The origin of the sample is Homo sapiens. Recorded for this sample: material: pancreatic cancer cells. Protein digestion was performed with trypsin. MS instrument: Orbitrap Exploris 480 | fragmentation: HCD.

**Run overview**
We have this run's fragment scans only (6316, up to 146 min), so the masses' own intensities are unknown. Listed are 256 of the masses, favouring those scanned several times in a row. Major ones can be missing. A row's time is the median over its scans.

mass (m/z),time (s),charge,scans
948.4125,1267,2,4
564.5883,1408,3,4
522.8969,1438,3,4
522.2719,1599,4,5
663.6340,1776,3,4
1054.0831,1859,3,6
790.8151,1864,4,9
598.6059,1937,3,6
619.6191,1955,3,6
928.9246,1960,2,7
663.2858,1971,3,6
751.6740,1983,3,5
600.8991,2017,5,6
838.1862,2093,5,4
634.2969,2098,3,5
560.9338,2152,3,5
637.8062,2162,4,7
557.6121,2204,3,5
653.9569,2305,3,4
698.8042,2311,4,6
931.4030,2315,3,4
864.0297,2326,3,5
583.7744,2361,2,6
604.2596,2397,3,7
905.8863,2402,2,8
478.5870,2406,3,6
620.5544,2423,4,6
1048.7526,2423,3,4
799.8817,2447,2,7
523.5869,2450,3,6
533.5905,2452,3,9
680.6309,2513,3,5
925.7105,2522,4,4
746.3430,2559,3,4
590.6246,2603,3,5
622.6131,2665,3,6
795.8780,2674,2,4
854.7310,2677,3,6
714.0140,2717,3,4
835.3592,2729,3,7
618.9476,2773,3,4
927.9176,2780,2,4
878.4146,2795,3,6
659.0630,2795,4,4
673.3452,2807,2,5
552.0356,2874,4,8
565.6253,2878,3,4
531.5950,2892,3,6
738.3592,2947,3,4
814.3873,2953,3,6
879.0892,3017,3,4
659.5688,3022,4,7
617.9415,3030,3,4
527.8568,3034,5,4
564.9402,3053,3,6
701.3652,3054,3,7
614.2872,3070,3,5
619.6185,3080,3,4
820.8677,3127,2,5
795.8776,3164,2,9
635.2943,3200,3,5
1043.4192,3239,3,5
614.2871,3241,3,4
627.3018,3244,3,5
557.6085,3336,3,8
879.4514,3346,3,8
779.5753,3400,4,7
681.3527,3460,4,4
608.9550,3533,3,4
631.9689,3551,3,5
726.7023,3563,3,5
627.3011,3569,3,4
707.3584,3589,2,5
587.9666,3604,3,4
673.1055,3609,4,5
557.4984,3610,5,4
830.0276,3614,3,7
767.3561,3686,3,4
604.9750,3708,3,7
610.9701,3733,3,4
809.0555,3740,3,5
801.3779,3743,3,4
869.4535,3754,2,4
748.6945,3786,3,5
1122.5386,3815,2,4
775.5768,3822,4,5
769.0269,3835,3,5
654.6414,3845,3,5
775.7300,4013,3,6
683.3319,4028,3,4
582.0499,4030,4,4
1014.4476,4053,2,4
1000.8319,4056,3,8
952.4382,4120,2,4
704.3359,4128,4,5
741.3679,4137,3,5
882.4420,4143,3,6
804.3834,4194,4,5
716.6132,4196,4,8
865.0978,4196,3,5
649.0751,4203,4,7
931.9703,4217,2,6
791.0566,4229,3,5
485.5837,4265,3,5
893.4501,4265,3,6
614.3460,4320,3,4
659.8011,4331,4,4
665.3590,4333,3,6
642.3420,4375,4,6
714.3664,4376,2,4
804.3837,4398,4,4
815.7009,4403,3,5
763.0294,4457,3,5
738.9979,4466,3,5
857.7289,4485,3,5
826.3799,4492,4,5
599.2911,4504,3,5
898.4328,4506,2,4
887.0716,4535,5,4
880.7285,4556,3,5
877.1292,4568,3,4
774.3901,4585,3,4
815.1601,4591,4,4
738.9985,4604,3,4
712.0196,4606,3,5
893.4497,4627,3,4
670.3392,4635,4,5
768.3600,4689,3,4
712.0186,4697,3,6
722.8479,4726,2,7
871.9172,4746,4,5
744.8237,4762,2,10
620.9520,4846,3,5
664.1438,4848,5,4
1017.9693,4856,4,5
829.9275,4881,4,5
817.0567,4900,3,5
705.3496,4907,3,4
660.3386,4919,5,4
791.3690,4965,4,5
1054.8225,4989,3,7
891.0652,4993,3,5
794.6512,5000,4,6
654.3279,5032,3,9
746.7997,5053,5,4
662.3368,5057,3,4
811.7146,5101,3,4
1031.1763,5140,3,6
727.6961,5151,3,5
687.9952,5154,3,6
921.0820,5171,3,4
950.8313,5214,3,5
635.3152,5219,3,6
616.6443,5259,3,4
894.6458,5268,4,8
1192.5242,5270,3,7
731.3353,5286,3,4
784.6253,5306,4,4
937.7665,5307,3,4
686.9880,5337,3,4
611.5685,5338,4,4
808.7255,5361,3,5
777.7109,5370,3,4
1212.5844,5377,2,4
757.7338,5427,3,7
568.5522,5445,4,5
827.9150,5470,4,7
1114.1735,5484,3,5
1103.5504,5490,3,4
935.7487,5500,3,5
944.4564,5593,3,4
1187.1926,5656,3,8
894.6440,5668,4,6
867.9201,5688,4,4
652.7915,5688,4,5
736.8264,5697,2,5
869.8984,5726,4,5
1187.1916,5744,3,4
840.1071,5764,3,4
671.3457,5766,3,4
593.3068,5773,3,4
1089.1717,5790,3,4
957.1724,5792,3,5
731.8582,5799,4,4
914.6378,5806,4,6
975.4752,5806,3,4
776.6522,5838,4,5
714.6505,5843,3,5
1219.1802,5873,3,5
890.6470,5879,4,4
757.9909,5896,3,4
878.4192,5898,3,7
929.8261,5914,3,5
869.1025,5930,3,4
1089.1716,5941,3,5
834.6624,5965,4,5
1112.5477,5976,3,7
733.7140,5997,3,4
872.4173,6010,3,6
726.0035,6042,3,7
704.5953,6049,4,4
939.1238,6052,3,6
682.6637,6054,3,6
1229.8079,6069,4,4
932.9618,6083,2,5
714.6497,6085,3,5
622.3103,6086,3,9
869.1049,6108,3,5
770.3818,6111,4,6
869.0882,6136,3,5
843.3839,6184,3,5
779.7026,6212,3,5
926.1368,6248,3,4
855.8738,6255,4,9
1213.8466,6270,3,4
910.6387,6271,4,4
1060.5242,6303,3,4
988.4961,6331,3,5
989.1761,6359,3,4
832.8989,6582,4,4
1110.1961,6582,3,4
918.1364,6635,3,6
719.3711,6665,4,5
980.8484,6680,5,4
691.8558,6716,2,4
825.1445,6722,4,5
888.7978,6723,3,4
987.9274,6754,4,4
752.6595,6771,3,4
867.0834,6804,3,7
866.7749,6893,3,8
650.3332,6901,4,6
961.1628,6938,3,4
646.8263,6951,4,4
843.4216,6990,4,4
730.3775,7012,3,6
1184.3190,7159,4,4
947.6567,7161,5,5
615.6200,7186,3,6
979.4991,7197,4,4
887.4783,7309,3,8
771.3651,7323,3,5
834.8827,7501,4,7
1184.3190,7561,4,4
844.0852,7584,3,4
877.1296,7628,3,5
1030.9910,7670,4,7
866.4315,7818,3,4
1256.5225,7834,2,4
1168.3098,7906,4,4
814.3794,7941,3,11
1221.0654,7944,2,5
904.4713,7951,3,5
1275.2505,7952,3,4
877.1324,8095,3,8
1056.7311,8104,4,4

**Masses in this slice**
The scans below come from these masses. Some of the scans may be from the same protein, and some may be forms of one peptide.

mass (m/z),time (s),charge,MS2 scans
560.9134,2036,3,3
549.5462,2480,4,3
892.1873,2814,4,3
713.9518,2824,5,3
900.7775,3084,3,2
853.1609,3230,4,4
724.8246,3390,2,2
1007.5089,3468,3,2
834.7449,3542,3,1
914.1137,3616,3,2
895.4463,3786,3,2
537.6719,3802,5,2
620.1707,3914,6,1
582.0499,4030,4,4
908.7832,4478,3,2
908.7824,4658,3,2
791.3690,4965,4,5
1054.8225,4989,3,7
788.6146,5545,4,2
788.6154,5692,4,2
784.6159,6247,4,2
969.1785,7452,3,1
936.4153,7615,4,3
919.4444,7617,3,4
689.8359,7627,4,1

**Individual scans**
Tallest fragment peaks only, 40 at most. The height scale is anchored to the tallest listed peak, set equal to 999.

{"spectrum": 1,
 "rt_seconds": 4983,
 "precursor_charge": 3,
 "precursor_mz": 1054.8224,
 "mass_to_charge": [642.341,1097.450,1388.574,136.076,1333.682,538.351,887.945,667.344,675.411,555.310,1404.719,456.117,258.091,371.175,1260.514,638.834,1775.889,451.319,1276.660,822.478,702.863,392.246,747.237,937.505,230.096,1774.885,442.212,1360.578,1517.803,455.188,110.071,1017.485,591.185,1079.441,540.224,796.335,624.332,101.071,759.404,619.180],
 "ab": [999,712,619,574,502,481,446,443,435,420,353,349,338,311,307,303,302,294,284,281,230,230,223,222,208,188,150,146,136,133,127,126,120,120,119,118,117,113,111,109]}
Marked peaks: [(451.32, "y1"), (538.35, "y2"), (675.41, "y3"), (822.48, "y4"), (937.51, "y5"), (1276.66, "y8"), (638.83, "y8++"), (1333.68, "y9"), (667.34, "y9++"), (1404.72, "y10"), (702.86, "y10++"), (1517.80, "y11"), (759.40, "y11++"), (1774.89, "y13"), (887.95, "y13++"), (392.25, "b1"), (555.31, "b2"), (642.34, "b3"), (1097.45, "b6"), (1260.51, "b7"), (1388.57, "b8"), (624.33, "b3-H2O"), (1079.44, "b6-H2O"), (1360.58, "a8"), (230.10, "internal PC(cam)-CO"), (258.09, "internal PC(cam)"), (371.18, "internal PC(cam)L"), (442.21, "internal PC(cam)LA"), (455.19, "internal PNQD"), (456.12, "internal PY(ph)D"), (591.19, "internal YSPY(ph)"), (619.18, "internal PY(ph)DY"), (747.24, "internal PY(ph)DYQ"), (101.07, "imm Q"), (110.07, "imm H"), (136.08, "imm Y"), (1775.89, "y13 iso1")]
Best candidate: (tmtpro)-SYSPY(ph)DYQPC(cam)LAGPNQDFHSK(tmtpro)
ID confidence: fairly high
Runners-up: (tmtpro)-SYSPYDY(ph)QPC(cam)LAGPNQDFHSK(tmtpro) [very low]
Source protein: Tensin-1 (TNS1, Q9HBL0)

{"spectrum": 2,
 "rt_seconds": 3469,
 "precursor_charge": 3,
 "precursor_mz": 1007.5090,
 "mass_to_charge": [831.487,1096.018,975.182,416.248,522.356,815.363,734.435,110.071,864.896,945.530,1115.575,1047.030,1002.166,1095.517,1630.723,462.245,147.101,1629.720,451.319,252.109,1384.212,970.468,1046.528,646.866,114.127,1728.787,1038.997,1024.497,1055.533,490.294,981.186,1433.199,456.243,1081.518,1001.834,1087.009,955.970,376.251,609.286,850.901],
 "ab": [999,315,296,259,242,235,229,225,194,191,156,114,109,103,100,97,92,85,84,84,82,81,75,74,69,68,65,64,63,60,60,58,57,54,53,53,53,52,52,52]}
Marked peaks: [(451.32, "y1"), (522.36, "y2"), (734.44, "y4"), (831.49, "y5"), (416.25, "y5++"), (945.53, "y6"), (646.87, "y9++"), (376.25, "b1"), (490.29, "b2"), (1115.58, "b7"), (1629.72, "b11"), (815.36, "b11++"), (1728.79, "b12"), (864.90, "b12++"), (1095.52, "b16++"), (1087.01, "b16-NH3++"), (1001.83, "p-NH3+++"), (252.11, "internal HN"), (462.25, "internal PLHN"), (110.07, "imm H"), (1002.17, "p-NH3+++ iso1"), (1630.72, "b11 iso1")]
Best candidate: (tmtpro)-ANPQERDGVY(ph)DVPLHNPPDAK(tmtpro)
ID confidence: high
Runners-up: -
Source protein: Enhancer of filamentation 1 (NEDD9, Q14511)

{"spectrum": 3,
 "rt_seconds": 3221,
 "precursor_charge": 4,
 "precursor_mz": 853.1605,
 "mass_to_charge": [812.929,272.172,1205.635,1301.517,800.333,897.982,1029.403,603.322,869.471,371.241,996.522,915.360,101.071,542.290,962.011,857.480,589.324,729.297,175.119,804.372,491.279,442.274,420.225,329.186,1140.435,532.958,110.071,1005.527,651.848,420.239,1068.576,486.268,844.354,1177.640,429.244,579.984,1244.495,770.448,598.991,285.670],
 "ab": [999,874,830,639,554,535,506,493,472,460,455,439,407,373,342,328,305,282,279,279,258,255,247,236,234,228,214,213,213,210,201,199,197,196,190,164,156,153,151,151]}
Marked peaks: [(175.12, "y1"), (272.17, "y2"), (371.24, "y3"), (486.27, "y4"), (729.30, "y5"), (800.33, "y6"), (915.36, "y7"), (1029.40, "y8"), (1244.50, "y10"), (1301.52, "y11"), (442.27, "b1"), (285.67, "b2++"), (329.19, "b3++"), (770.45, "b4"), (857.48, "b5"), (429.24, "b5++"), (1068.58, "b7"), (1205.64, "b8"), (603.32, "b8++"), (651.85, "b9++"), (812.93, "b12++"), (542.29, "b12+++"), (869.47, "b13++"), (579.98, "b13+++"), (897.98, "b14++"), (598.99, "b14+++"), (962.01, "b15++"), (1005.53, "b16++"), (1140.44, "y9-NH3"), (420.24, "b5-H2O++"), (996.52, "b16-H2O++"), (1177.64, "a8"), (420.23, "internal PPPQ"), (101.07, "imm Q"), (110.07, "imm H")]
Best candidate: (tmtpro)-HQSLSPNHPPPQLGQSVGSQNDAY(ph)DVPR
ID confidence: high
Runners-up: -
Source protein: Enhancer of filamentation 1 (NEDD9, Q14511)

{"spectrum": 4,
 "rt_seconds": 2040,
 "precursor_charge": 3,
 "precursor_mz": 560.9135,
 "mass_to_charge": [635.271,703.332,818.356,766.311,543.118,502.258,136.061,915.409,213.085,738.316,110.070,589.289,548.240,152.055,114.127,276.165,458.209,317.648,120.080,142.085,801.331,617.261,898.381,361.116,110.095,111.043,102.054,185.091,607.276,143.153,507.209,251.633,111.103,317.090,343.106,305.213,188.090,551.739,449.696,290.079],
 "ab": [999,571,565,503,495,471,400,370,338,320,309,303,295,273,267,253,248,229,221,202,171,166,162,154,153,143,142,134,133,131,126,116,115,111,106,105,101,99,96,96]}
Marked peaks: [(276.17, "y2"), (502.26, "y4"), (251.63, "y4++"), (589.29, "y5"), (703.33, "y6"), (818.36, "y7"), (915.41, "y8"), (458.21, "y8++"), (548.24, "b1"), (635.27, "b2"), (766.31, "b3"), (801.33, "y7-NH3"), (898.38, "y8-NH3"), (449.70, "y8-NH3++"), (617.26, "b2-H2O"), (607.28, "a2"), (738.32, "a3"), (185.09, "internal SP"), (213.09, "internal PD"), (102.05, "imm E"), (305.21, "cleaved tag")]
Best candidate: (tmtpro)-Y(ph)SMPDNSPETR
ID confidence: high
Runners-up: -
Source protein: Tensin-1 (TNS1, Q9HBL0)

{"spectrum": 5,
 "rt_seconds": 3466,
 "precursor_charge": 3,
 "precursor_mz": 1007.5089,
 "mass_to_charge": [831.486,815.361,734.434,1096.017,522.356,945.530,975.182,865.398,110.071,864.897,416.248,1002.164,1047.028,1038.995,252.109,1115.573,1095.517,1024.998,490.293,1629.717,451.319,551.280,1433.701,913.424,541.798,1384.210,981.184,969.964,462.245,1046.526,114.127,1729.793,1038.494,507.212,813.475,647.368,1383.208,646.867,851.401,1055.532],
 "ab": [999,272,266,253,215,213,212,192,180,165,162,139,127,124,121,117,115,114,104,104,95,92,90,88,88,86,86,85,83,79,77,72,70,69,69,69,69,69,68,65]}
Same precursor as scan 2 and at about the same time. The peaks in common include that scan's b16++, y1, y2, y4, y5, y5++, y6 and y9++.
Marked peaks: [(451.32, "y1"), (522.36, "y2"), (734.43, "y4"), (831.49, "y5"), (416.25, "y5++"), (945.53, "y6"), (541.80, "y7++"), (646.87, "y9++"), (490.29, "b2"), (1115.57, "b7"), (1629.72, "b11"), (815.36, "b11++"), (864.90, "b12++"), (913.42, "b13++"), (969.96, "b14++"), (1038.49, "b15++"), (1095.52, "b16++"), (813.48, "y5-H2O"), (252.11, "internal HN"), (462.25, "internal PLHN"), (110.07, "imm H"), (647.37, "y9++ iso1"), (865.40, "b12++ iso1"), (1039.00, "b15++ iso1"), (1096.02, "b16++ iso1")]
Best candidate: (tmtpro)-ANPQERDGVY(ph)DVPLHNPPDAK(tmtpro)
ID confidence: high
Runners-up: -
Source protein: Enhancer of filamentation 1 (NEDD9, Q14511)

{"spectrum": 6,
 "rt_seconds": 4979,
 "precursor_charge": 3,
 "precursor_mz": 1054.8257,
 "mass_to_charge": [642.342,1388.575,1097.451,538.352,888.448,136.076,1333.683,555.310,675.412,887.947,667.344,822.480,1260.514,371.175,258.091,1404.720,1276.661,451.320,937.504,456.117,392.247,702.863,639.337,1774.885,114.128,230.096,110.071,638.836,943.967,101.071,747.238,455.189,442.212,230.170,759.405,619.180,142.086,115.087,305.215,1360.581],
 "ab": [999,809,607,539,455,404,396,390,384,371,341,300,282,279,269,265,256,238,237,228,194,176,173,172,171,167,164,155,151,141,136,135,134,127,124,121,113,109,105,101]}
The same precursor as scan 1 and at about the same time. Recurring here: scan 1's y8++, y9, y9++, y10, y10++, y11++, y13 and y13++.
Marked peaks: [(451.32, "y1"), (538.35, "y2"), (675.41, "y3"), (822.48, "y4"), (937.50, "y5"), (1276.66, "y8"), (638.84, "y8++"), (1333.68, "y9"), (667.34, "y9++"), (1404.72, "y10"), (702.86, "y10++"), (759.41, "y11++"), (1774.89, "y13"), (887.95, "y13++"), (392.25, "b1"), (555.31, "b2"), (642.34, "b3"), (1097.45, "b6"), (1260.51, "b7"), (1388.58, "b8"), (1360.58, "a8"), (230.10, "internal PC(cam)-CO"), (258.09, "internal PC(cam)"), (371.18, "internal PC(cam)L"), (442.21, "internal PC(cam)LA"), (455.19, "internal PNQD"), (456.12, "internal PY(ph)D"), (619.18, "internal PY(ph)DY"), (747.24, "internal PY(ph)DYQ"), (101.07, "imm Q"), (110.07, "imm H"), (136.08, "imm Y"), (305.22, "cleaved tag"), (639.34, "y8++ iso1"), (888.45, "y13++ iso1")]
Best candidate: (tmtpro)-SYSPY(ph)DYQPC(cam)LAGPNQDFHSK(tmtpro)
ID confidence: high
Runners-up: -
Source protein: Tensin-1 (TNS1, Q9HBL0)

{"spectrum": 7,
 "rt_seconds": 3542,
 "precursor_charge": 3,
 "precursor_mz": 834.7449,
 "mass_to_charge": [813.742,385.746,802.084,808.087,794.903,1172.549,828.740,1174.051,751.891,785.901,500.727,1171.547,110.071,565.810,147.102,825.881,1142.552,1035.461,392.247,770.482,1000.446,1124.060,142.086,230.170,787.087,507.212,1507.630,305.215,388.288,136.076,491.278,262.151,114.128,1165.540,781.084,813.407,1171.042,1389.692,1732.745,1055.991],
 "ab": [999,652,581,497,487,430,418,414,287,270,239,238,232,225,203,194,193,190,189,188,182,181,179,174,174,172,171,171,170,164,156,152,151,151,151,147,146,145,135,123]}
Marked peaks: [(770.48, "y3"), (385.75, "y3++"), (565.81, "y7++"), (1389.69, "y10"), (751.89, "y11++"), (1055.99, "y15++"), (392.25, "b1"), (1000.45, "b5"), (500.73, "b5++"), (1732.75, "b13"), (802.08, "p-H3PO4+++"), (828.74, "p-H2O+++"), (110.07, "imm H"), (136.08, "imm Y"), (305.22, "cleaved tag")]
Best candidate: (tmtpro)-SLY(ph)HDISGDTSGDYRK(tmtpro)
ID confidence: fairly high
Runners-up: -
Source protein: Annexin A11 (ANXA11, P50995)

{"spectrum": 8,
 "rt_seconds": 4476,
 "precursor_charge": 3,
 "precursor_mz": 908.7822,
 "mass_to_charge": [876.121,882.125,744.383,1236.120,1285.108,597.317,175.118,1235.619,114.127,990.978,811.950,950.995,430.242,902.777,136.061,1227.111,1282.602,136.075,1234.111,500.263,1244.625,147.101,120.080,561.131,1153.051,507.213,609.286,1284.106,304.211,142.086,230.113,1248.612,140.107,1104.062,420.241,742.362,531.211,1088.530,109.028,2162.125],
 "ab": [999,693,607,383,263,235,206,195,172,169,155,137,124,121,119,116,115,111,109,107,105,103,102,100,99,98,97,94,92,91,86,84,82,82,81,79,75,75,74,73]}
Marked peaks: [(175.12, "y1"), (500.26, "y4"), (597.32, "y5"), (744.38, "y6"), (1088.53, "y15++"), (1153.05, "y16++"), (420.24, "b1"), (811.95, "b9++"), (990.98, "b11++"), (876.12, "p-H3PO4+++"), (902.78, "p-H2O+++"), (120.08, "imm F"), (136.08, "imm Y")]
Best candidate: (tmtpro)-DEAGLREK(tmtpro)DY(ph)DFPPPMR
ID confidence: fairly high
Runners-up: -
Source protein: Enhancer of filamentation 1 (NEDD9, Q14511)

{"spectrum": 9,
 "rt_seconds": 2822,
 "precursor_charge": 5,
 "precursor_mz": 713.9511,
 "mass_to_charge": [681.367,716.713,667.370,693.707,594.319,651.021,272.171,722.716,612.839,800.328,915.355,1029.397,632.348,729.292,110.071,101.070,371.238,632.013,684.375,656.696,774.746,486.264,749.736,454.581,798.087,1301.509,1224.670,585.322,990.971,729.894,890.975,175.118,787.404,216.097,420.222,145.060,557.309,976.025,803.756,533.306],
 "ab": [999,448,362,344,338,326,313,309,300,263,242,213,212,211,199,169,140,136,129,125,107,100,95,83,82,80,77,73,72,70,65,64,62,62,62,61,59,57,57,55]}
Against scan 3, this peptide measures about 156.11 Da heavier. Shared peaks include scan 3's y2, y3, y4, y5, y6, y7, y8 and y11. Shifted by that mass, divided by the ion's charge: scan 3's b7 to 1224.67 (b8 here), b8++ to 681.37 (b9++ here), b9++ to 729.89 (b10++ here), b12++ to 890.98 (b13++ here), b12+++ to 594.32 (b13+++ here).
Marked peaks: [(175.12, "y1"), (272.17, "y2"), (371.24, "y3"), (486.26, "y4"), (729.29, "y5"), (800.33, "y6"), (915.36, "y7"), (1029.40, "y8"), (1301.51, "y11"), (1224.67, "b8"), (612.84, "b8++"), (681.37, "b9++"), (454.58, "b9+++"), (729.89, "b10++"), (890.98, "b13++"), (594.32, "b13+++"), (632.01, "b14+++"), (976.03, "b15++"), (651.02, "b15+++"), (693.71, "b16+++"), (722.72, "b17+++"), (774.75, "b19+++"), (803.76, "b20+++"), (145.06, "internal GS"), (216.10, "internal QS"), (420.22, "internal PPPQ"), (533.31, "internal PPPQL"), (101.07, "imm Q"), (110.07, "imm H"), (632.35, "b14+++ iso1")]
Best candidate: (tmtpro)-RHQSLSPNHPPPQLGQSVGSQNDAY(ph)DVPR
ID confidence: high
Runners-up: -
Source protein: Enhancer of filamentation 1 (NEDD9, Q14511)

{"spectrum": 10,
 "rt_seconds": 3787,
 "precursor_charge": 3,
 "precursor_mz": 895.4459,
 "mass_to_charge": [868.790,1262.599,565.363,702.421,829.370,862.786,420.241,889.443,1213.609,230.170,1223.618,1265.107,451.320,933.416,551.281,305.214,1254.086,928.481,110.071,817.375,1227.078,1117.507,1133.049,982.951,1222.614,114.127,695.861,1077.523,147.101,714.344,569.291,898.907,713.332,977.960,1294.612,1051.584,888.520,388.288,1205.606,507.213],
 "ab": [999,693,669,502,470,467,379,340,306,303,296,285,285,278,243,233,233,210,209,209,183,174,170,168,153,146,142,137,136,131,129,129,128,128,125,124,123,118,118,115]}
Marked peaks: [(451.32, "y1"), (565.36, "y2"), (702.42, "y3"), (888.52, "y5"), (1051.58, "y6"), (1294.61, "y7"), (928.48, "y9++"), (1133.05, "y12++"), (420.24, "b1"), (551.28, "b2"), (714.34, "b3"), (829.37, "b4"), (695.86, "b6++"), (817.38, "b7++"), (898.91, "b8++"), (1117.51, "b12++"), (933.42, "b9-H2O++"), (982.95, "b10-H2O++"), (862.79, "p-H3PO4+++"), (889.44, "p-H2O+++"), (110.07, "imm H"), (305.21, "cleaved tag")]
Best candidate: (tmtpro)-DMYDK(tmtpro)EY(ph)YSVHNK(tmtpro)
ID confidence: high
Runners-up: -
Source protein: Hepatocyte growth factor receptor (MET, P08581)

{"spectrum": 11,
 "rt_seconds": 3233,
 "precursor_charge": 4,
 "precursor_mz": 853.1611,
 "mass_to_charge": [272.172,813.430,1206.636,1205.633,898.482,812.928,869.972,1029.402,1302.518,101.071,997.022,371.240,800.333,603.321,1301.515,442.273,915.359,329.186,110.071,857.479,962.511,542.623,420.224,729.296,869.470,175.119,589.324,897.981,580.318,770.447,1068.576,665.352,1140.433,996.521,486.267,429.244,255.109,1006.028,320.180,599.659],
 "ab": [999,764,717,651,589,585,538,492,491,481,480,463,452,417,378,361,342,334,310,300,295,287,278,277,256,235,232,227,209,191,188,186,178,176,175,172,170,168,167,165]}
Same precursor as scan 3 and at about the same time. Recurring here: that scan's y2, y3, y4, y5, y6, y7, y8 and y11.
Marked peaks: [(175.12, "y1"), (272.17, "y2"), (371.24, "y3"), (486.27, "y4"), (729.30, "y5"), (800.33, "y6"), (915.36, "y7"), (1029.40, "y8"), (1301.52, "y11"), (442.27, "b1"), (329.19, "b3++"), (770.45, "b4"), (857.48, "b5"), (429.24, "b5++"), (1068.58, "b7"), (1205.63, "b8"), (603.32, "b8++"), (812.93, "b12++"), (869.47, "b13++"), (897.98, "b14++"), (1140.43, "y9-NH3"), (320.18, "b3-H2O++"), (996.52, "b16-H2O++"), (997.02, "b16-NH3++"), (420.22, "internal PPPQ"), (101.07, "imm Q"), (110.07, "imm H"), (813.43, "b12++ iso1"), (1206.64, "b8 iso1"), (1302.52, "y11 iso1")]
Best candidate: (tmtpro)-HQSLSPNHPPPQLGQSVGSQNDAY(ph)DVPR
ID confidence: high
Runners-up: -
Source protein: Enhancer of filamentation 1 (NEDD9, Q14511)

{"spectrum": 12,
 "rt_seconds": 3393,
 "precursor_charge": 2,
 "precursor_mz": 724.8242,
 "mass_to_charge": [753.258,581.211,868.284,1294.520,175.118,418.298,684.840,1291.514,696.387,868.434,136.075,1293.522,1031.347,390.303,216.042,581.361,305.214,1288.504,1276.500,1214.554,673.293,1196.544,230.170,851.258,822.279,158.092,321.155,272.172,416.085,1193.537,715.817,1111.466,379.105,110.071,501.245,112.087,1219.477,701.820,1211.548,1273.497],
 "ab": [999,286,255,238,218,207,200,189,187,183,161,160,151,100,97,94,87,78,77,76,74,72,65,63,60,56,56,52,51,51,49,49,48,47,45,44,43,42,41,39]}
Marked peaks: none
Best candidate: unassigned

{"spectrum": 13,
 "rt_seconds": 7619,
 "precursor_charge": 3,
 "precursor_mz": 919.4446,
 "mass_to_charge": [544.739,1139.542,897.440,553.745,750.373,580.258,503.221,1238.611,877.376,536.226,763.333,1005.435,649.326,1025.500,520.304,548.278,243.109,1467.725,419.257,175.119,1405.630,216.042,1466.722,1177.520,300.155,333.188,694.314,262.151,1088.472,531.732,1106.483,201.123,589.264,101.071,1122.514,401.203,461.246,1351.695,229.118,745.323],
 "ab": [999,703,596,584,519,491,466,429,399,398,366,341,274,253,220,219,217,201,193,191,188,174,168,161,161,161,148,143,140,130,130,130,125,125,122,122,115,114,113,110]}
Marked peaks: [(175.12, "y1"), (262.15, "y2"), (333.19, "y3"), (461.25, "y4"), (548.28, "y5"), (649.33, "y6"), (750.37, "y7"), (897.44, "y8"), (1025.50, "y9"), (1139.54, "y10"), (1238.61, "y11"), (1351.70, "y12"), (1466.72, "y13"), (419.26, "b1"), (520.30, "b2"), (763.33, "b3"), (877.38, "b4"), (1005.44, "b5"), (1106.48, "b6"), (1177.52, "b7"), (1405.63, "b9"), (1122.51, "y10-NH3"), (745.32, "b3-H2O"), (1088.47, "b6-H2O"), (201.12, "internal LD-CO"), (229.12, "internal LD"), (243.11, "internal NQ"), (300.16, "internal ALD"), (401.20, "internal TALD"), (101.07, "imm Q"), (216.04, "imm Y(ph)"), (1467.73, "y13 iso1")]
Best candidate: (tmtpro)-NTY(ph)NQTALDIVNQFTTSQASR
ID confidence: high
Runners-up: -
Source protein: Caskin-2 (CASKIN2, Q8WXE0)

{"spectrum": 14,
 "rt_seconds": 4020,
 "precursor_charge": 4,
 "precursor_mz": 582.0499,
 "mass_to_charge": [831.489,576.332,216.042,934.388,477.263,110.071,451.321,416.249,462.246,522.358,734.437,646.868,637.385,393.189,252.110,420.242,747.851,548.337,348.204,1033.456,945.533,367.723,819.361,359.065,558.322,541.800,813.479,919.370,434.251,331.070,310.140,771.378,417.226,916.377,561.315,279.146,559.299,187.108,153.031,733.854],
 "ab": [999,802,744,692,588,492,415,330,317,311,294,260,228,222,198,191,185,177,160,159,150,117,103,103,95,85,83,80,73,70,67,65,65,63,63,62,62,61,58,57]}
Against scan 5, this peptide measures about 695.33 Da lighter. Recurring here: that scan's y1, y2, y4, y5, y5++, y6, y7++ and y9++. Moved by the same mass, divided by the ion's charge: that scan's b7 to 420.24 (b1 here), b11 to 934.39 (b5 here), b16++ to 747.85 (b10++ here).
Marked peaks: [(451.32, "y1"), (522.36, "y2"), (637.39, "y3"), (734.44, "y4"), (367.72, "y4++"), (831.49, "y5"), (416.25, "y5++"), (945.53, "y6"), (541.80, "y7++"), (646.87, "y9++"), (420.24, "b1"), (477.26, "b2"), (576.33, "b3"), (819.36, "b4"), (934.39, "b5"), (1033.46, "b6"), (747.85, "b10++"), (813.48, "y5-H2O"), (558.32, "b3-H2O"), (916.38, "b5-H2O"), (548.34, "a3"), (252.11, "internal HN"), (310.14, "internal PPD"), (331.07, "internal Y(ph)D-CO"), (348.20, "internal PLH"), (359.07, "internal Y(ph)D"), (462.25, "internal PLHN"), (559.30, "internal PLHNP"), (110.07, "imm H"), (216.04, "imm Y(ph)")]
Best candidate: (tmtpro)-DGVY(ph)DVPLHNPPDAK(tmtpro)
ID confidence: high
Runners-up: -
Source protein: Enhancer of filamentation 1 (NEDD9, Q14511)

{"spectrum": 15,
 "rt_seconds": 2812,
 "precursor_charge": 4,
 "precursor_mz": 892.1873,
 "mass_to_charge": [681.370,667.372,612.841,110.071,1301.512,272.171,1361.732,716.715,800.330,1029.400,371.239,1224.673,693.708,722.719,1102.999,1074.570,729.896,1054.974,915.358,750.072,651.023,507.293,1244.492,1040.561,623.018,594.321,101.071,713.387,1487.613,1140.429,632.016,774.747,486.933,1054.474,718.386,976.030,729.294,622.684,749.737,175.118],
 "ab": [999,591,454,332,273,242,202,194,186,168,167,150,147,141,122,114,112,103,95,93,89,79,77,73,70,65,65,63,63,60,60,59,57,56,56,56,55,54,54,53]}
The same neutral mass as scan 9, at another charge and at about the same time. Shared peaks include scan 9's y1, y2, y3, y5, y6, y7, y8 and y11.
Marked peaks: [(175.12, "y1"), (272.17, "y2"), (371.24, "y3"), (729.29, "y5"), (800.33, "y6"), (915.36, "y7"), (1029.40, "y8"), (1244.49, "y10"), (1301.51, "y11"), (1487.61, "y13"), (1054.47, "y19++"), (1103.00, "y20++"), (507.29, "b6++"), (1224.67, "b8"), (612.84, "b8++"), (1361.73, "b9"), (681.37, "b9++"), (729.90, "b10++"), (486.93, "b10+++"), (594.32, "b13+++"), (632.02, "b14+++"), (976.03, "b15++"), (651.02, "b15+++"), (693.71, "b16+++"), (722.72, "b17+++"), (774.75, "b19+++"), (1140.43, "y9-NH3"), (1074.57, "b17-H2O++"), (101.07, "imm Q"), (110.07, "imm H"), (1054.97, "y19++ iso1")]
Best candidate: (tmtpro)-RHQSLSPNHPPPQLGQSVGSQNDAY(ph)DVPR
ID confidence: high
Runners-up: -
Source protein: Enhancer of filamentation 1 (NEDD9, Q14511)

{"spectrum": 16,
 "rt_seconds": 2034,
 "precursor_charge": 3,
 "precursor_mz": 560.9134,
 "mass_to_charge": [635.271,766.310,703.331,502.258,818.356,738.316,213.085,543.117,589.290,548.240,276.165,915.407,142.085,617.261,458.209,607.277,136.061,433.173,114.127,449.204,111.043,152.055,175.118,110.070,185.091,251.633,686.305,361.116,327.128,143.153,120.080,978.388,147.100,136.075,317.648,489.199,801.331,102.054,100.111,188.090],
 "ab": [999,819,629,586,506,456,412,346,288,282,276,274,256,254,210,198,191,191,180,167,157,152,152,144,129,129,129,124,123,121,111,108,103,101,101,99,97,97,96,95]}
The same precursor as scan 4 and at about the same time. The peaks in common include scan 4's y2, y4, y4++, y5, y6, y7, y8 and y8++.
Marked peaks: [(175.12, "y1"), (276.17, "y2"), (502.26, "y4"), (251.63, "y4++"), (589.29, "y5"), (703.33, "y6"), (818.36, "y7"), (915.41, "y8"), (458.21, "y8++"), (548.24, "b1"), (635.27, "b2"), (766.31, "b3"), (978.39, "b5"), (686.31, "y6-NH3"), (801.33, "y7-NH3"), (449.20, "y8-H2O++"), (617.26, "b2-H2O"), (607.28, "a2"), (738.32, "a3"), (185.09, "internal SP"), (213.09, "internal PD"), (327.13, "internal PDN"), (102.05, "imm E"), (136.08, "imm Y")]
Best candidate: (tmtpro)-Y(ph)SMPDNSPETR
ID confidence: high
Runners-up: -
Source protein: Tensin-1 (TNS1, Q9HBL0)

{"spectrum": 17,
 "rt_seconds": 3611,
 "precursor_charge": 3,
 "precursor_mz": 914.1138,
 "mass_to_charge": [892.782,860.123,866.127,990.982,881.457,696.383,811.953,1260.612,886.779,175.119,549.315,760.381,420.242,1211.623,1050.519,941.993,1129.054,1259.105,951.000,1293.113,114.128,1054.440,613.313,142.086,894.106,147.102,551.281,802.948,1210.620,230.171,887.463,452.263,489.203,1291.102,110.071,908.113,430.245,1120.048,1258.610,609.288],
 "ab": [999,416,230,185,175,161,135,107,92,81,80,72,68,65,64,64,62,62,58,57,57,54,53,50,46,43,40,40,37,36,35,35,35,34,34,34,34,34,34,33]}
Against scan 8, the neutral mass is about 15.99 Da heavier. Recurring here: that scan's b1, b9++, b11++ and y1. Shifted by that mass: that scan's y5 to 613.31, y6 to 760.38.
Marked peaks: [(175.12, "y1"), (613.31, "y5"), (760.38, "y6"), (420.24, "b1"), (811.95, "b9++"), (990.98, "b11++"), (452.26, "y4-CH4SO"), (549.32, "y5-CH4SO"), (696.38, "y6-CH4SO"), (1054.44, "y8-CH4SO"), (802.95, "b9-H2O++"), (881.46, "p-H3PO4+++"), (892.78, "p-CH4SO+++"), (908.11, "p-H2O+++")]
Best candidate: (tmtpro)-DEAGLREK(tmtpro)DY(ph)DFPPPM(ox)R
ID confidence: fairly high
Runners-up: -
Source protein: Enhancer of filamentation 1 (NEDD9, Q14511)

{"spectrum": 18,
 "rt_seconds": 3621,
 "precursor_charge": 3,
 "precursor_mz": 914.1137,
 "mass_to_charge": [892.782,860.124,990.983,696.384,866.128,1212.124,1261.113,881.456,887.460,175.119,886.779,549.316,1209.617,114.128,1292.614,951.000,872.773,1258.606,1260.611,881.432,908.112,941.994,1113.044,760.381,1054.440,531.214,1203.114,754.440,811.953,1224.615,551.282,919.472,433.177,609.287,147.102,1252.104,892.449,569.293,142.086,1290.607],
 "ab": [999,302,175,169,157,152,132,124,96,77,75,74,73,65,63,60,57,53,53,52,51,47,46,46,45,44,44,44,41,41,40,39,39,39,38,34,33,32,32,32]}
The same precursor as scan 17 and at about the same time. The peaks in common include scan 17's b9++, b11++, y1 and y6.
Marked peaks: [(175.12, "y1"), (760.38, "y6"), (754.44, "b8++"), (811.95, "b9++"), (990.98, "b11++"), (1113.04, "b13++"), (549.32, "y5-CH4SO"), (696.38, "y6-CH4SO"), (1054.44, "y8-CH4SO"), (881.46, "p-H3PO4+++"), (892.78, "p-CH4SO+++"), (908.11, "p-H2O+++")]
Best candidate: (tmtpro)-DEAGLREK(tmtpro)DY(ph)DFPPPM(ox)R
ID confidence: fairly high
Runners-up: -
Source protein: Enhancer of filamentation 1 (NEDD9, Q14511)

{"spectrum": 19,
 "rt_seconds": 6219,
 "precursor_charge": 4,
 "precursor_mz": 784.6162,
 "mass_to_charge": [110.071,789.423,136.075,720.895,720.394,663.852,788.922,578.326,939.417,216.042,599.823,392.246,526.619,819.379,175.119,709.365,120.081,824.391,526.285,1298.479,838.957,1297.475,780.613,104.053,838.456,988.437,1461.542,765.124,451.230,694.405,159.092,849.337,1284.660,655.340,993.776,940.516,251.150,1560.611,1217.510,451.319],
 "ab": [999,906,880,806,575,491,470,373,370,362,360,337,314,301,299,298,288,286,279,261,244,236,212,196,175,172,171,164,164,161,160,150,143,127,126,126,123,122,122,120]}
Marked peaks: [(175.12, "y1"), (451.23, "y3"), (599.82, "y7++"), (663.85, "y8++"), (720.39, "y9++"), (788.92, "y10++"), (526.29, "y10+++"), (838.46, "y11++"), (392.25, "b1"), (578.33, "b2"), (709.37, "b3"), (824.39, "b4"), (939.42, "b5"), (1297.48, "b7"), (655.34, "y8-NH3++"), (251.15, "internal HL"), (104.05, "imm M"), (110.07, "imm H"), (120.08, "imm F"), (136.08, "imm Y"), (159.09, "imm W"), (216.04, "imm Y(ph)"), (526.62, "y10+++ iso1"), (720.90, "y9++ iso1"), (838.96, "y11++ iso1"), (1298.48, "b7 iso1")]
Best candidate: (tmtpro)-SWMDDY(ph)DYVHLQGK(tmtpro)EEFER
ID confidence: medium
Runners-up: (tmtpro)-SWMDDYDY(ph)VHLQGK(tmtpro)EEFER [very low]
Source protein: Enhancer of filamentation 1 (NEDD9, Q14511)

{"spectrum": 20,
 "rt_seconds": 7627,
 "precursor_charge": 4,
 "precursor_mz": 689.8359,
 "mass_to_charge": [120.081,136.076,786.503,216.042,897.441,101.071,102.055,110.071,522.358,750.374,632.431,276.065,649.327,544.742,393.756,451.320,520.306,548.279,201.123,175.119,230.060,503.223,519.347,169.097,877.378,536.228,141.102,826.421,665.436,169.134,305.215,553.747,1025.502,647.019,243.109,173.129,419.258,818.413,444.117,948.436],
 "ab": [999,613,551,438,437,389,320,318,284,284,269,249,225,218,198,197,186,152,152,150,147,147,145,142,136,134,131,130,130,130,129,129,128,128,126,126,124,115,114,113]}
Same neutral mass as scan 13, in a different charge state and at about the same time. Shared peaks include scan 13's b2, b4, y1, y5, y6, y7, y8 and y9.
Marked peaks: [(175.12, "y1"), (548.28, "y5"), (649.33, "y6"), (750.37, "y7"), (897.44, "y8"), (1025.50, "y9"), (419.26, "b1"), (520.31, "b2"), (877.38, "b4"), (101.07, "imm Q"), (120.08, "imm F"), (136.08, "imm Y"), (216.04, "imm Y(ph)"), (305.22, "cleaved tag")]
Best candidate: (tmtpro)-NTY(ph)NQTALDIVNQFTTSQASR
ID confidence: fairly high
Runners-up: -
Source protein: Caskin-2 (CASKIN2, Q8WXE0)

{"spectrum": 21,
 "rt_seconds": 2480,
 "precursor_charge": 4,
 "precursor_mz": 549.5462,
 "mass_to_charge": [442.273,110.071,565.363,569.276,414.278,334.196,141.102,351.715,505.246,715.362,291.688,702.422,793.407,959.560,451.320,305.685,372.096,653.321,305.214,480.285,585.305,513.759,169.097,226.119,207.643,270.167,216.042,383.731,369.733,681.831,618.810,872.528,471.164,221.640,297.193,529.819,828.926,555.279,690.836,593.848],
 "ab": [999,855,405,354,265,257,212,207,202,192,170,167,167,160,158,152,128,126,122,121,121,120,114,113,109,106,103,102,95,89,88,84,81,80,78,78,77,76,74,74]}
Marked peaks: [(451.32, "y1"), (565.36, "y2"), (702.42, "y3"), (351.72, "y3++"), (872.53, "y5"), (959.56, "y6"), (480.29, "y6++"), (529.82, "y7++"), (593.85, "y8++"), (715.36, "y9++"), (793.41, "y11++"), (828.93, "y12++"), (585.31, "y13+++"), (442.27, "b1"), (221.64, "b1++"), (270.17, "b2++"), (305.69, "b3++"), (334.20, "b4++"), (383.73, "b5++"), (505.25, "b6++"), (569.28, "b7++"), (618.81, "b8++"), (690.84, "b10++"), (653.32, "b9-H2O++"), (681.83, "b10-H2O++"), (414.28, "a1"), (141.10, "internal PA-CO"), (169.10, "internal PA"), (226.12, "internal PAG"), (372.10, "internal Y(ph)Q"), (471.16, "internal VY(ph)Q"), (110.07, "imm H"), (216.04, "imm Y(ph)"), (305.21, "cleaved tag")]
Best candidate: (tmtpro)-HPAGVY(ph)QVSGLHNK(tmtpro)
ID confidence: high
Runners-up: -
Source protein: Tensin-1 (TNS1, Q9HBL0)

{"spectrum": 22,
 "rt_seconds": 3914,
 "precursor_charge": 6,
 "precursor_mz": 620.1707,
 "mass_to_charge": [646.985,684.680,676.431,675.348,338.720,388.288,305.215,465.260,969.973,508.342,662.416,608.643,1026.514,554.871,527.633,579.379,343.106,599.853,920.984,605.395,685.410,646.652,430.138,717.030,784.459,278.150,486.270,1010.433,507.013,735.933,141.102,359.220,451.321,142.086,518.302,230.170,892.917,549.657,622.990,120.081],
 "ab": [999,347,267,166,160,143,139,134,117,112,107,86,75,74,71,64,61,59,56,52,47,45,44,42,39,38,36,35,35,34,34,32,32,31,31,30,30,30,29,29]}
Marked peaks: [(451.32, "y1"), (508.34, "y2"), (579.38, "y3"), (676.43, "y4"), (338.72, "y4++"), (554.87, "y5++"), (605.40, "y6++"), (685.41, "y7++"), (735.93, "y8++"), (784.46, "y9++"), (359.22, "b4++"), (465.26, "b6++"), (599.85, "b8++"), (527.63, "b12+++"), (608.64, "b13+++"), (969.97, "b14++"), (646.99, "b14+++"), (1026.51, "b15++"), (684.68, "b15+++"), (717.03, "b16+++"), (343.11, "internal VY(ph)"), (305.22, "cleaved tag")]
Best candidate: (tmtpro)-QAGRPDLRPEGVY(ph)DIPPTC(cam)TK(tmtpro)PAGK(tmtpro)
ID confidence: high
Runners-up: -
Source protein: Enhancer of filamentation 1 (NEDD9, Q14511)

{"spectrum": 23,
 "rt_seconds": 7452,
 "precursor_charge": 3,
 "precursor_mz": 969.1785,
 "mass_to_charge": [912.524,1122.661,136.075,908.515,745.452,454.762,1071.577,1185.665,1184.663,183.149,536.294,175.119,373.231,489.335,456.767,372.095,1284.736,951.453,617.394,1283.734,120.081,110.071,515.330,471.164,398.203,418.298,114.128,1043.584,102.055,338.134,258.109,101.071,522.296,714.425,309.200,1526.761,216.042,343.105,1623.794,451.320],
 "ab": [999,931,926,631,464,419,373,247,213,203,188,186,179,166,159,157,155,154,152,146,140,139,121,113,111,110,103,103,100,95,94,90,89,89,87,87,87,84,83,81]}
Marked peaks: [(175.12, "y1"), (515.33, "y4"), (714.43, "y6"), (912.52, "y8"), (456.77, "y8++"), (1122.66, "y10"), (418.30, "b1"), (489.34, "b2"), (617.39, "b3"), (745.45, "b4"), (908.52, "b5"), (1071.58, "b6"), (1184.66, "b7"), (1283.73, "b8"), (1526.76, "b9"), (1043.58, "a6"), (258.11, "internal QE"), (343.11, "internal VY(ph)"), (372.10, "internal Y(ph)Q"), (398.20, "internal PTAQ"), (471.16, "internal VY(ph)Q"), (101.07, "imm Q"), (102.06, "imm E"), (136.08, "imm Y"), (216.04, "imm Y(ph)"), (1185.67, "b7 iso1"), (1284.74, "b8 iso1")]
Best candidate: (tmtpro)-LAQQYYLVY(ph)QEPIPTAQLVQR
ID confidence: high
Runners-up: -
Source protein: Proteasome subunit alpha type-2 (PSMA2, P25787)

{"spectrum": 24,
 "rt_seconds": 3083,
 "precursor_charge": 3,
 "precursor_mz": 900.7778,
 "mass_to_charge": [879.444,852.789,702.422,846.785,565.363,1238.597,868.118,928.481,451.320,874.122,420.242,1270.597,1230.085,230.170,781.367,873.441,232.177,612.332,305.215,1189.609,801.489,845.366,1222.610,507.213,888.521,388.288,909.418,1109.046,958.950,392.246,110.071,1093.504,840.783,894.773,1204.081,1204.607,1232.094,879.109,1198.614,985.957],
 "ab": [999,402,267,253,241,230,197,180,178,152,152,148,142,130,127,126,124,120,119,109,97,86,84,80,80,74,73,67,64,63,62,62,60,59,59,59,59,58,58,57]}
Against scan 10, the neutral mass is about 16.00 Da heavier. Shared peaks include scan 10's b1, y1, y2, y3, y5 and y9++. Moved by the same mass: scan 10's b4 to 845.37.
Marked peaks: [(451.32, "y1"), (565.36, "y2"), (702.42, "y3"), (801.49, "y4"), (888.52, "y5"), (928.48, "y9++"), (420.24, "b1"), (845.37, "b4"), (781.37, "b4-CH4SO"), (392.25, "a1"), (868.12, "p-H3PO4+++"), (879.44, "p-CH4SO+++"), (894.77, "p-H2O+++"), (110.07, "imm H"), (305.22, "cleaved tag")]
Best candidate: (tmtpro)-DM(ox)YDK(tmtpro)EY(ph)YSVHNK(tmtpro)
ID confidence: low
Runners-up: (tmtpro)-DM(ox)YDK(tmtpro)EYY(ph)SVHNK(tmtpro) [low]
Source protein: Hepatocyte growth factor receptor (MET, P08581)

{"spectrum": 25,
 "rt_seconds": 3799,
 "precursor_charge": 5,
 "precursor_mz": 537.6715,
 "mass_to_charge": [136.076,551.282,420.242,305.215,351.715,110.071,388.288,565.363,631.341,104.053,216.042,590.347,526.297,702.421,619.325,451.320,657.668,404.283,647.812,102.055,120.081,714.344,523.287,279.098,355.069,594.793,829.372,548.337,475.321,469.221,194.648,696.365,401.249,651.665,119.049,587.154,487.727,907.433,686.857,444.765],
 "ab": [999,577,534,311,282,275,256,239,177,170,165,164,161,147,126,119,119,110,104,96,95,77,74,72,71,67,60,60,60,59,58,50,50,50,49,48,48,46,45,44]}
The same neutral mass as scan 10, in a different charge state and at about the same time. Recurring here: that scan's b1, b2, b3, b4, y1, y2 and y3.
Marked peaks: [(451.32, "y1"), (565.36, "y2"), (702.42, "y3"), (351.72, "y3++"), (401.25, "y4++"), (444.77, "y5++"), (526.30, "y6++"), (647.81, "y7++"), (619.33, "y9+++"), (657.67, "y10+++"), (420.24, "b1"), (551.28, "b2"), (714.34, "b3"), (829.37, "b4"), (631.34, "b5++"), (548.34, "y2-NH3"), (686.86, "b6-H2O++"), (523.29, "a2"), (279.10, "internal YD"), (102.06, "imm E"), (104.05, "imm M"), (110.07, "imm H"), (136.08, "imm Y"), (216.04, "imm Y(ph)"), (305.22, "cleaved tag")]
Best candidate: (tmtpro)-DMYDK(tmtpro)EY(ph)YSVHNK(tmtpro)
ID confidence: medium
Runners-up: (tmtpro)-DMYDK(tmtpro)EYY(ph)SVHNK(tmtpro) [very low]
Source protein: Hepatocyte growth factor receptor (MET, P08581)

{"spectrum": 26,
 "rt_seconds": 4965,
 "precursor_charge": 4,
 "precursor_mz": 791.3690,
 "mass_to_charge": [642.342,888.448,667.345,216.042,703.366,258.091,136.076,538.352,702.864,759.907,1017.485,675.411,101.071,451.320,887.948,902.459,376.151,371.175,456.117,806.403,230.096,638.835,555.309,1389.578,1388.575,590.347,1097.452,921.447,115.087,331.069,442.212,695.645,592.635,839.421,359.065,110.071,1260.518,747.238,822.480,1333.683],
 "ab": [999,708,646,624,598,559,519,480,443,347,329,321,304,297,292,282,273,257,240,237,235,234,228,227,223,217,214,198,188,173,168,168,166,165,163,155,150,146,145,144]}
Same neutral mass as scan 1, at another charge and at about the same time. A modification may sit on another residue here, which would move the fragments between the two sites. Shared peaks include scan 1's y2, y3, y4, y8++, y9, y9++, y10++ and y13++.
Marked peaks: [(451.32, "y1"), (538.35, "y2"), (675.41, "y3"), (822.48, "y4"), (638.84, "y8++"), (1333.68, "y9"), (667.35, "y9++"), (702.86, "y10++"), (839.42, "y12++"), (887.95, "y13++"), (555.31, "b2"), (642.34, "b3"), (902.46, "b5"), (1017.49, "b6"), (1260.52, "b7"), (1388.58, "b8"), (230.10, "internal PC(cam)-CO"), (258.09, "internal PC(cam)"), (331.07, "internal DY(ph)-CO"), (359.07, "internal DY(ph)"), (371.18, "internal PC(cam)L"), (376.15, "internal PYD"), (442.21, "internal PC(cam)LA"), (747.24, "internal PYDY(ph)Q"), (101.07, "imm Q"), (110.07, "imm H"), (136.08, "imm Y"), (216.04, "imm Y(ph)"), (703.37, "y10++ iso1"), (1389.58, "b8 iso1")]
Best candidate: (tmtpro)-SYSPYDY(ph)QPC(cam)LAGPNQDFHSK(tmtpro)
ID confidence: fairly high
Runners-up: (tmtpro)-SYSPY(ph)DYQPC(cam)LAGPNQDFHSK(tmtpro) [very low]
Source protein: Tensin-1 (TNS1, Q9HBL0)

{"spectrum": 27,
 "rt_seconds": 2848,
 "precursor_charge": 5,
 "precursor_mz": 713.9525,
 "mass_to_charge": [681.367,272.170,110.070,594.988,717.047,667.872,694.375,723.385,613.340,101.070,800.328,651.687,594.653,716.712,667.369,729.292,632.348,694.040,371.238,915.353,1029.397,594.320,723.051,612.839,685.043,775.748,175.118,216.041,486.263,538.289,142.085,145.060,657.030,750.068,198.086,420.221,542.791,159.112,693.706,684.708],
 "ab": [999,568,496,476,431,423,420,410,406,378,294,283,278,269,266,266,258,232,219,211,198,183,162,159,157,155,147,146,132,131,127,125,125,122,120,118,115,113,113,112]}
The same neutral mass as scan 15, at another charge. Recurring here: scan 15's b16+++, y1, y2, y3, y5, y6, y7 and y8.
Marked peaks: [(175.12, "y1"), (272.17, "y2"), (371.24, "y3"), (486.26, "y4"), (729.29, "y5"), (800.33, "y6"), (915.35, "y7"), (1029.40, "y8"), (612.84, "b8++"), (681.37, "b9++"), (594.32, "b13+++"), (693.71, "b16+++"), (420.22, "internal PPPQ"), (101.07, "imm Q"), (110.07, "imm H"), (216.04, "imm Y(ph)"), (594.65, "b13+++ iso1"), (594.99, "b13+++ iso2"), (694.04, "b16+++ iso1"), (694.38, "b16+++ iso2")]
Best candidate: (tmtpro)-RHQSLSPNHPPPQLGQSVGSQNDAY(ph)DVPR
ID confidence: fairly high
Runners-up: -
Source protein: Enhancer of filamentation 1 (NEDD9, Q14511)

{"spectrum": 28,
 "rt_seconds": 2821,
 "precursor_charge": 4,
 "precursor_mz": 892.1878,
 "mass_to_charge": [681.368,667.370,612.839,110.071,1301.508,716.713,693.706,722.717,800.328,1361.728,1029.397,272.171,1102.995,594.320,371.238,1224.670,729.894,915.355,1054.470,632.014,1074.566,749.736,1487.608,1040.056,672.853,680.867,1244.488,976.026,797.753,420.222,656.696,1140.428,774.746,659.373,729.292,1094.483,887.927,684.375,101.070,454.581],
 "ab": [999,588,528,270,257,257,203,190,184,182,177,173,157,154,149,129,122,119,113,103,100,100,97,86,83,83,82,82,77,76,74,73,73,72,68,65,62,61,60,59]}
Same precursor as scan 15 and at about the same time. Recurring here: that scan's y6, y7, y8, y10, y11, y13, y19++ and y20++.
Marked peaks: [(272.17, "y2"), (371.24, "y3"), (729.29, "y5"), (800.33, "y6"), (915.36, "y7"), (1029.40, "y8"), (1244.49, "y10"), (1301.51, "y11"), (1487.61, "y13"), (1054.47, "y19++"), (1103.00, "y20++"), (1224.67, "b8"), (612.84, "b8++"), (1361.73, "b9"), (681.37, "b9++"), (454.58, "b9+++"), (729.89, "b10++"), (594.32, "b13+++"), (632.01, "b14+++"), (976.03, "b15++"), (1040.06, "b16++"), (693.71, "b16+++"), (722.72, "b17+++"), (774.75, "b19+++"), (1140.43, "y9-NH3"), (1094.48, "y20-NH3++"), (672.85, "b9-NH3++"), (1074.57, "b17-H2O++"), (887.93, "p-NH3++++"), (420.22, "internal PPPQ"), (101.07, "imm Q"), (110.07, "imm H")]
Best candidate: (tmtpro)-RHQSLSPNHPPPQLGQSVGSQNDAY(ph)DVPR
ID confidence: high
Runners-up: -
Source protein: Enhancer of filamentation 1 (NEDD9, Q14511)

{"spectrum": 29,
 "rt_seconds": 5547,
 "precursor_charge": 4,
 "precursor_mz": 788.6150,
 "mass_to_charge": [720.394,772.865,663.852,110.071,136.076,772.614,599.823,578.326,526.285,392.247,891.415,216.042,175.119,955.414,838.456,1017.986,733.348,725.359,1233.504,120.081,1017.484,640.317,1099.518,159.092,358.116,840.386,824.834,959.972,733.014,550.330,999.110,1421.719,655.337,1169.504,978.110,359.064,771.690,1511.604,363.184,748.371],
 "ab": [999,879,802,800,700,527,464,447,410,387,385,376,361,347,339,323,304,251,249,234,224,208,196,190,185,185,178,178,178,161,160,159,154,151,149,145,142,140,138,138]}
Marked peaks: [(175.12, "y1"), (599.82, "y7++"), (663.85, "y8++"), (720.39, "y9++"), (526.29, "y10+++"), (838.46, "y11++"), (959.97, "y12++"), (640.32, "y12+++"), (1017.48, "y13++"), (733.01, "y14+++"), (392.25, "b1"), (578.33, "b2"), (725.36, "b3"), (840.39, "b4"), (955.41, "b5"), (1233.50, "b7"), (655.34, "y8-NH3++"), (891.42, "b5-CH4SO"), (1169.50, "b7-CH4SO"), (1511.60, "b9-CH4SO"), (550.33, "a2"), (772.61, "p-CH4SO++++"), (359.06, "internal DY(ph)"), (110.07, "imm H"), (120.08, "imm F"), (136.08, "imm Y"), (159.09, "imm W"), (216.04, "imm Y(ph)"), (733.35, "y14+++ iso1"), (772.87, "p-CH4SO++++ iso1"), (1017.99, "y13++ iso1")]
Best candidate: (tmtpro)-SWM(ox)DDYDY(ph)VHLQGK(tmtpro)EEFER
ID confidence: high
Runners-up: -
Source protein: Enhancer of filamentation 1 (NEDD9, Q14511)

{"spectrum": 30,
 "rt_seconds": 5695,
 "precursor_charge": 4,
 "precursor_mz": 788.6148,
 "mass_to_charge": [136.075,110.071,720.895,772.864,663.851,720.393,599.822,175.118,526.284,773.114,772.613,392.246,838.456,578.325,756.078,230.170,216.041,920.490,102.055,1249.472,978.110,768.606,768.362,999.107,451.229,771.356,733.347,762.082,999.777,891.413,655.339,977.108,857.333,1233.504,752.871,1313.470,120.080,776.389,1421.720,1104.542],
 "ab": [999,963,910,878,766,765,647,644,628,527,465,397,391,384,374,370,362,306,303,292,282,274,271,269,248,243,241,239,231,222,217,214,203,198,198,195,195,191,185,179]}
The same precursor as scan 29, but 2 min later. A modification may sit on another residue here, which would move the fragments between the two sites. Recurring here: scan 29's b1, b2, y1, y7++, y8++, y9++, y10+++ and y11++.
Marked peaks: [(175.12, "y1"), (451.23, "y3"), (599.82, "y7++"), (663.85, "y8++"), (720.39, "y9++"), (526.28, "y10+++"), (838.46, "y11++"), (771.36, "y15+++"), (392.25, "b1"), (578.33, "b2"), (1313.47, "b7"), (655.34, "y8-NH3++"), (776.39, "b4-CH4SO"), (891.41, "b5-CH4SO"), (1249.47, "b7-CH4SO"), (772.61, "p-CH4SO++++"), (102.06, "imm E"), (110.07, "imm H"), (120.08, "imm F"), (136.08, "imm Y"), (216.04, "imm Y(ph)"), (720.90, "y9++ iso1"), (772.86, "p-CH4SO++++ iso1"), (773.11, "p-CH4SO++++ iso2")]
Best candidate: (tmtpro)-SWM(ox)DDY(ph)DYVHLQGK(tmtpro)EEFER
ID confidence: medium
Runners-up: (tmtpro)-SWM(ox)DDYDY(ph)VHLQGK(tmtpro)EEFER [very low]
Source protein: Enhancer of filamentation 1 (NEDD9, Q14511)

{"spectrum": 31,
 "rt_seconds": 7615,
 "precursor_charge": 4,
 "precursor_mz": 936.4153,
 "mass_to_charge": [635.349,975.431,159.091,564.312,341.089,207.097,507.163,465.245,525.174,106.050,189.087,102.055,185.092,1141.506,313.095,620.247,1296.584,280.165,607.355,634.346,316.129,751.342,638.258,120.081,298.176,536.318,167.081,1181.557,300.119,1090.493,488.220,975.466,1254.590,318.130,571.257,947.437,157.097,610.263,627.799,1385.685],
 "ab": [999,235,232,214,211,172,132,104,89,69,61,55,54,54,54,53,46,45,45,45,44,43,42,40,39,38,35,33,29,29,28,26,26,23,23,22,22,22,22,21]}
Marked peaks: [(106.05, "y1"), (207.10, "y2"), (1181.56, "y10"), (1296.58, "y11"), (465.25, "b1"), (564.31, "b2"), (635.35, "b3"), (975.43, "b5"), (1385.69, "b9"), (189.09, "y2-H2O"), (318.13, "y3-H2O"), (1141.51, "b7-H2O"), (1254.59, "b8-H2O"), (536.32, "a2"), (607.36, "a3"), (947.44, "a5"), (157.10, "internal PS-CO"), (167.08, "internal PS-H2O"), (185.09, "internal PS"), (280.17, "internal PSL-H2O"), (298.18, "internal PSL"), (313.10, "internal PY(ph)-CO"), (316.13, "internal WE"), (341.09, "internal PY(ph)"), (525.17, "internal PY(ph)PS"), (638.26, "internal PY(ph)PSL"), (751.34, "internal PY(ph)PSLL"), (102.06, "imm E"), (120.08, "imm F"), (159.09, "imm W")]
Best candidate: (tmtpro)-C(cam)VAPY(ph)PSLLSSEDNADDEVDTRPASFWETS
ID confidence: fairly high
Runners-up: -
Source protein: Hepatocyte growth factor receptor (MET, P08581)

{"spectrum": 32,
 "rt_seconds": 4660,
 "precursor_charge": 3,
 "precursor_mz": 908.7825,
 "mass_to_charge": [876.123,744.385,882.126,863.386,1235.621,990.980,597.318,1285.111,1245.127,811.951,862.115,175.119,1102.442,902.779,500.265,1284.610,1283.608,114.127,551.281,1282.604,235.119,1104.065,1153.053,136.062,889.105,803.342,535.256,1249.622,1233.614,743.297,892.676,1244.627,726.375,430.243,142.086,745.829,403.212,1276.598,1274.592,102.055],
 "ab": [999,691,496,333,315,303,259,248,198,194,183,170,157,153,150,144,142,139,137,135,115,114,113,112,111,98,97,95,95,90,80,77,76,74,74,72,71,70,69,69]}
Same precursor as scan 8, but 3 min later. Recurring here: that scan's b9++, b11++, y1, y4, y5, y6 and y16++.
Marked peaks: [(175.12, "y1"), (403.21, "y3"), (500.27, "y4"), (597.32, "y5"), (744.39, "y6"), (1102.44, "y8"), (1153.05, "y16++"), (811.95, "b9++"), (990.98, "b11++"), (876.12, "p-H3PO4+++"), (902.78, "p-H2O+++"), (102.06, "imm E")]
Best candidate: (tmtpro)-DEAGLREK(tmtpro)DY(ph)DFPPPMR
ID confidence: fairly high
Runners-up: -
Source protein: Enhancer of filamentation 1 (NEDD9, Q14511)

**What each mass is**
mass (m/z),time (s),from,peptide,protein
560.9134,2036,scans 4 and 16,(tmtpro)-Y(ph)SMPDNSPETR,TNS1
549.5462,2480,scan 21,(tmtpro)-HPAGVY(ph)QVSGLHNK(tmtpro),TNS1
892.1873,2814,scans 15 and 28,(tmtpro)-RHQSLSPNHPPPQLGQSVGSQNDAY(ph)DVPR,NEDD9
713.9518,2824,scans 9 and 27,(tmtpro)-RHQSLSPNHPPPQLGQSVGSQNDAY(ph)DVPR,NEDD9
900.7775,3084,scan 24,(tmtpro)-DM(ox)YDK(tmtpro)EY(ph)YSVHNK(tmtpro) (site uncertain),MET
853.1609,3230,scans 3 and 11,(tmtpro)-HQSLSPNHPPPQLGQSVGSQNDAY(ph)DVPR,NEDD9
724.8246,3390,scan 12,unlabelled,-
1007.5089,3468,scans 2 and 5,(tmtpro)-ANPQERDGVY(ph)DVPLHNPPDAK(tmtpro),NEDD9
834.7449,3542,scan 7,(tmtpro)-SLY(ph)HDISGDTSGDYRK(tmtpro),ANXA11
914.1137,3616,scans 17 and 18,(tmtpro)-DEAGLREK(tmtpro)DY(ph)DFPPPM(ox)R,NEDD9
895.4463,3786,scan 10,(tmtpro)-DMYDK(tmtpro)EY(ph)YSVHNK(tmtpro),MET
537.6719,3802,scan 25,(tmtpro)-DMYDK(tmtpro)EY(ph)YSVHNK(tmtpro) (site uncertain),MET
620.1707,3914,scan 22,(tmtpro)-QAGRPDLRPEGVY(ph)DIPPTC(cam)TK(tmtpro)PAGK(tmtpro),NEDD9
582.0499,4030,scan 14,(tmtpro)-DGVY(ph)DVPLHNPPDAK(tmtpro),NEDD9
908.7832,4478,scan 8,(tmtpro)-DEAGLREK(tmtpro)DY(ph)DFPPPMR,NEDD9
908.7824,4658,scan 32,(tmtpro)-DEAGLREK(tmtpro)DY(ph)DFPPPMR,NEDD9
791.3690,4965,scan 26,(tmtpro)-SYSPYDY(ph)QPC(cam)LAGPNQDFHSK(tmtpro) (site uncertain),TNS1
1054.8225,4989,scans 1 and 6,(tmtpro)-SYSPY(ph)DYQPC(cam)LAGPNQDFHSK(tmtpro),TNS1
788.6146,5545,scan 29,(tmtpro)-SWM(ox)DDYDY(ph)VHLQGK(tmtpro)EEFER,NEDD9
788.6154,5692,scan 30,(tmtpro)-SWM(ox)DDY(ph)DYVHLQGK(tmtpro)EEFER (site uncertain),NEDD9
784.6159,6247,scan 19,(tmtpro)-SWMDDY(ph)DYVHLQGK(tmtpro)EEFER (site uncertain),NEDD9
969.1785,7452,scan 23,(tmtpro)-LAQQYYLVY(ph)QEPIPTAQLVQR,PSMA2
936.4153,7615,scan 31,(tmtpro)-C(cam)VAPY(ph)PSLLSSEDNADDEVDTRPASFWETS,MET
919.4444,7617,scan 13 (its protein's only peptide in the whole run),(tmtpro)-NTY(ph)NQTALDIVNQFTTSQASR,CASKIN2 (rests on one peptide)
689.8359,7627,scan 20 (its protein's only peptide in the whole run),(tmtpro)-NTY(ph)NQTALDIVNQFTTSQASR,CASKIN2 (rests on one peptide)

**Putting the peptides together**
- Scans 1, 4, 6, 16, 21 and 26: 3 peptides of Tensin-1 (TNS1, Q9HBL0). These scans cover residues 917-937, 1353-1366 and 1544-1554 of its 1839 residues.
- Scans 2, 3, 5, 8, 9, 11, 14, 15, 17, 18, 19, 22, 27, 28, 29, 30 and 32: 7 peptides of Enhancer of filamentation 1 (NEDD9, Q14511). These scans cover residues 232-273, 293-321, 336-356 and 624-642 of its 834 residues.
- Scans 10, 24, 25 and 31: 2 peptides of Hepatocyte growth factor receptor (MET, P08581). These scans cover residues 1228-1240 and 1361-1390 of its 1390 residues.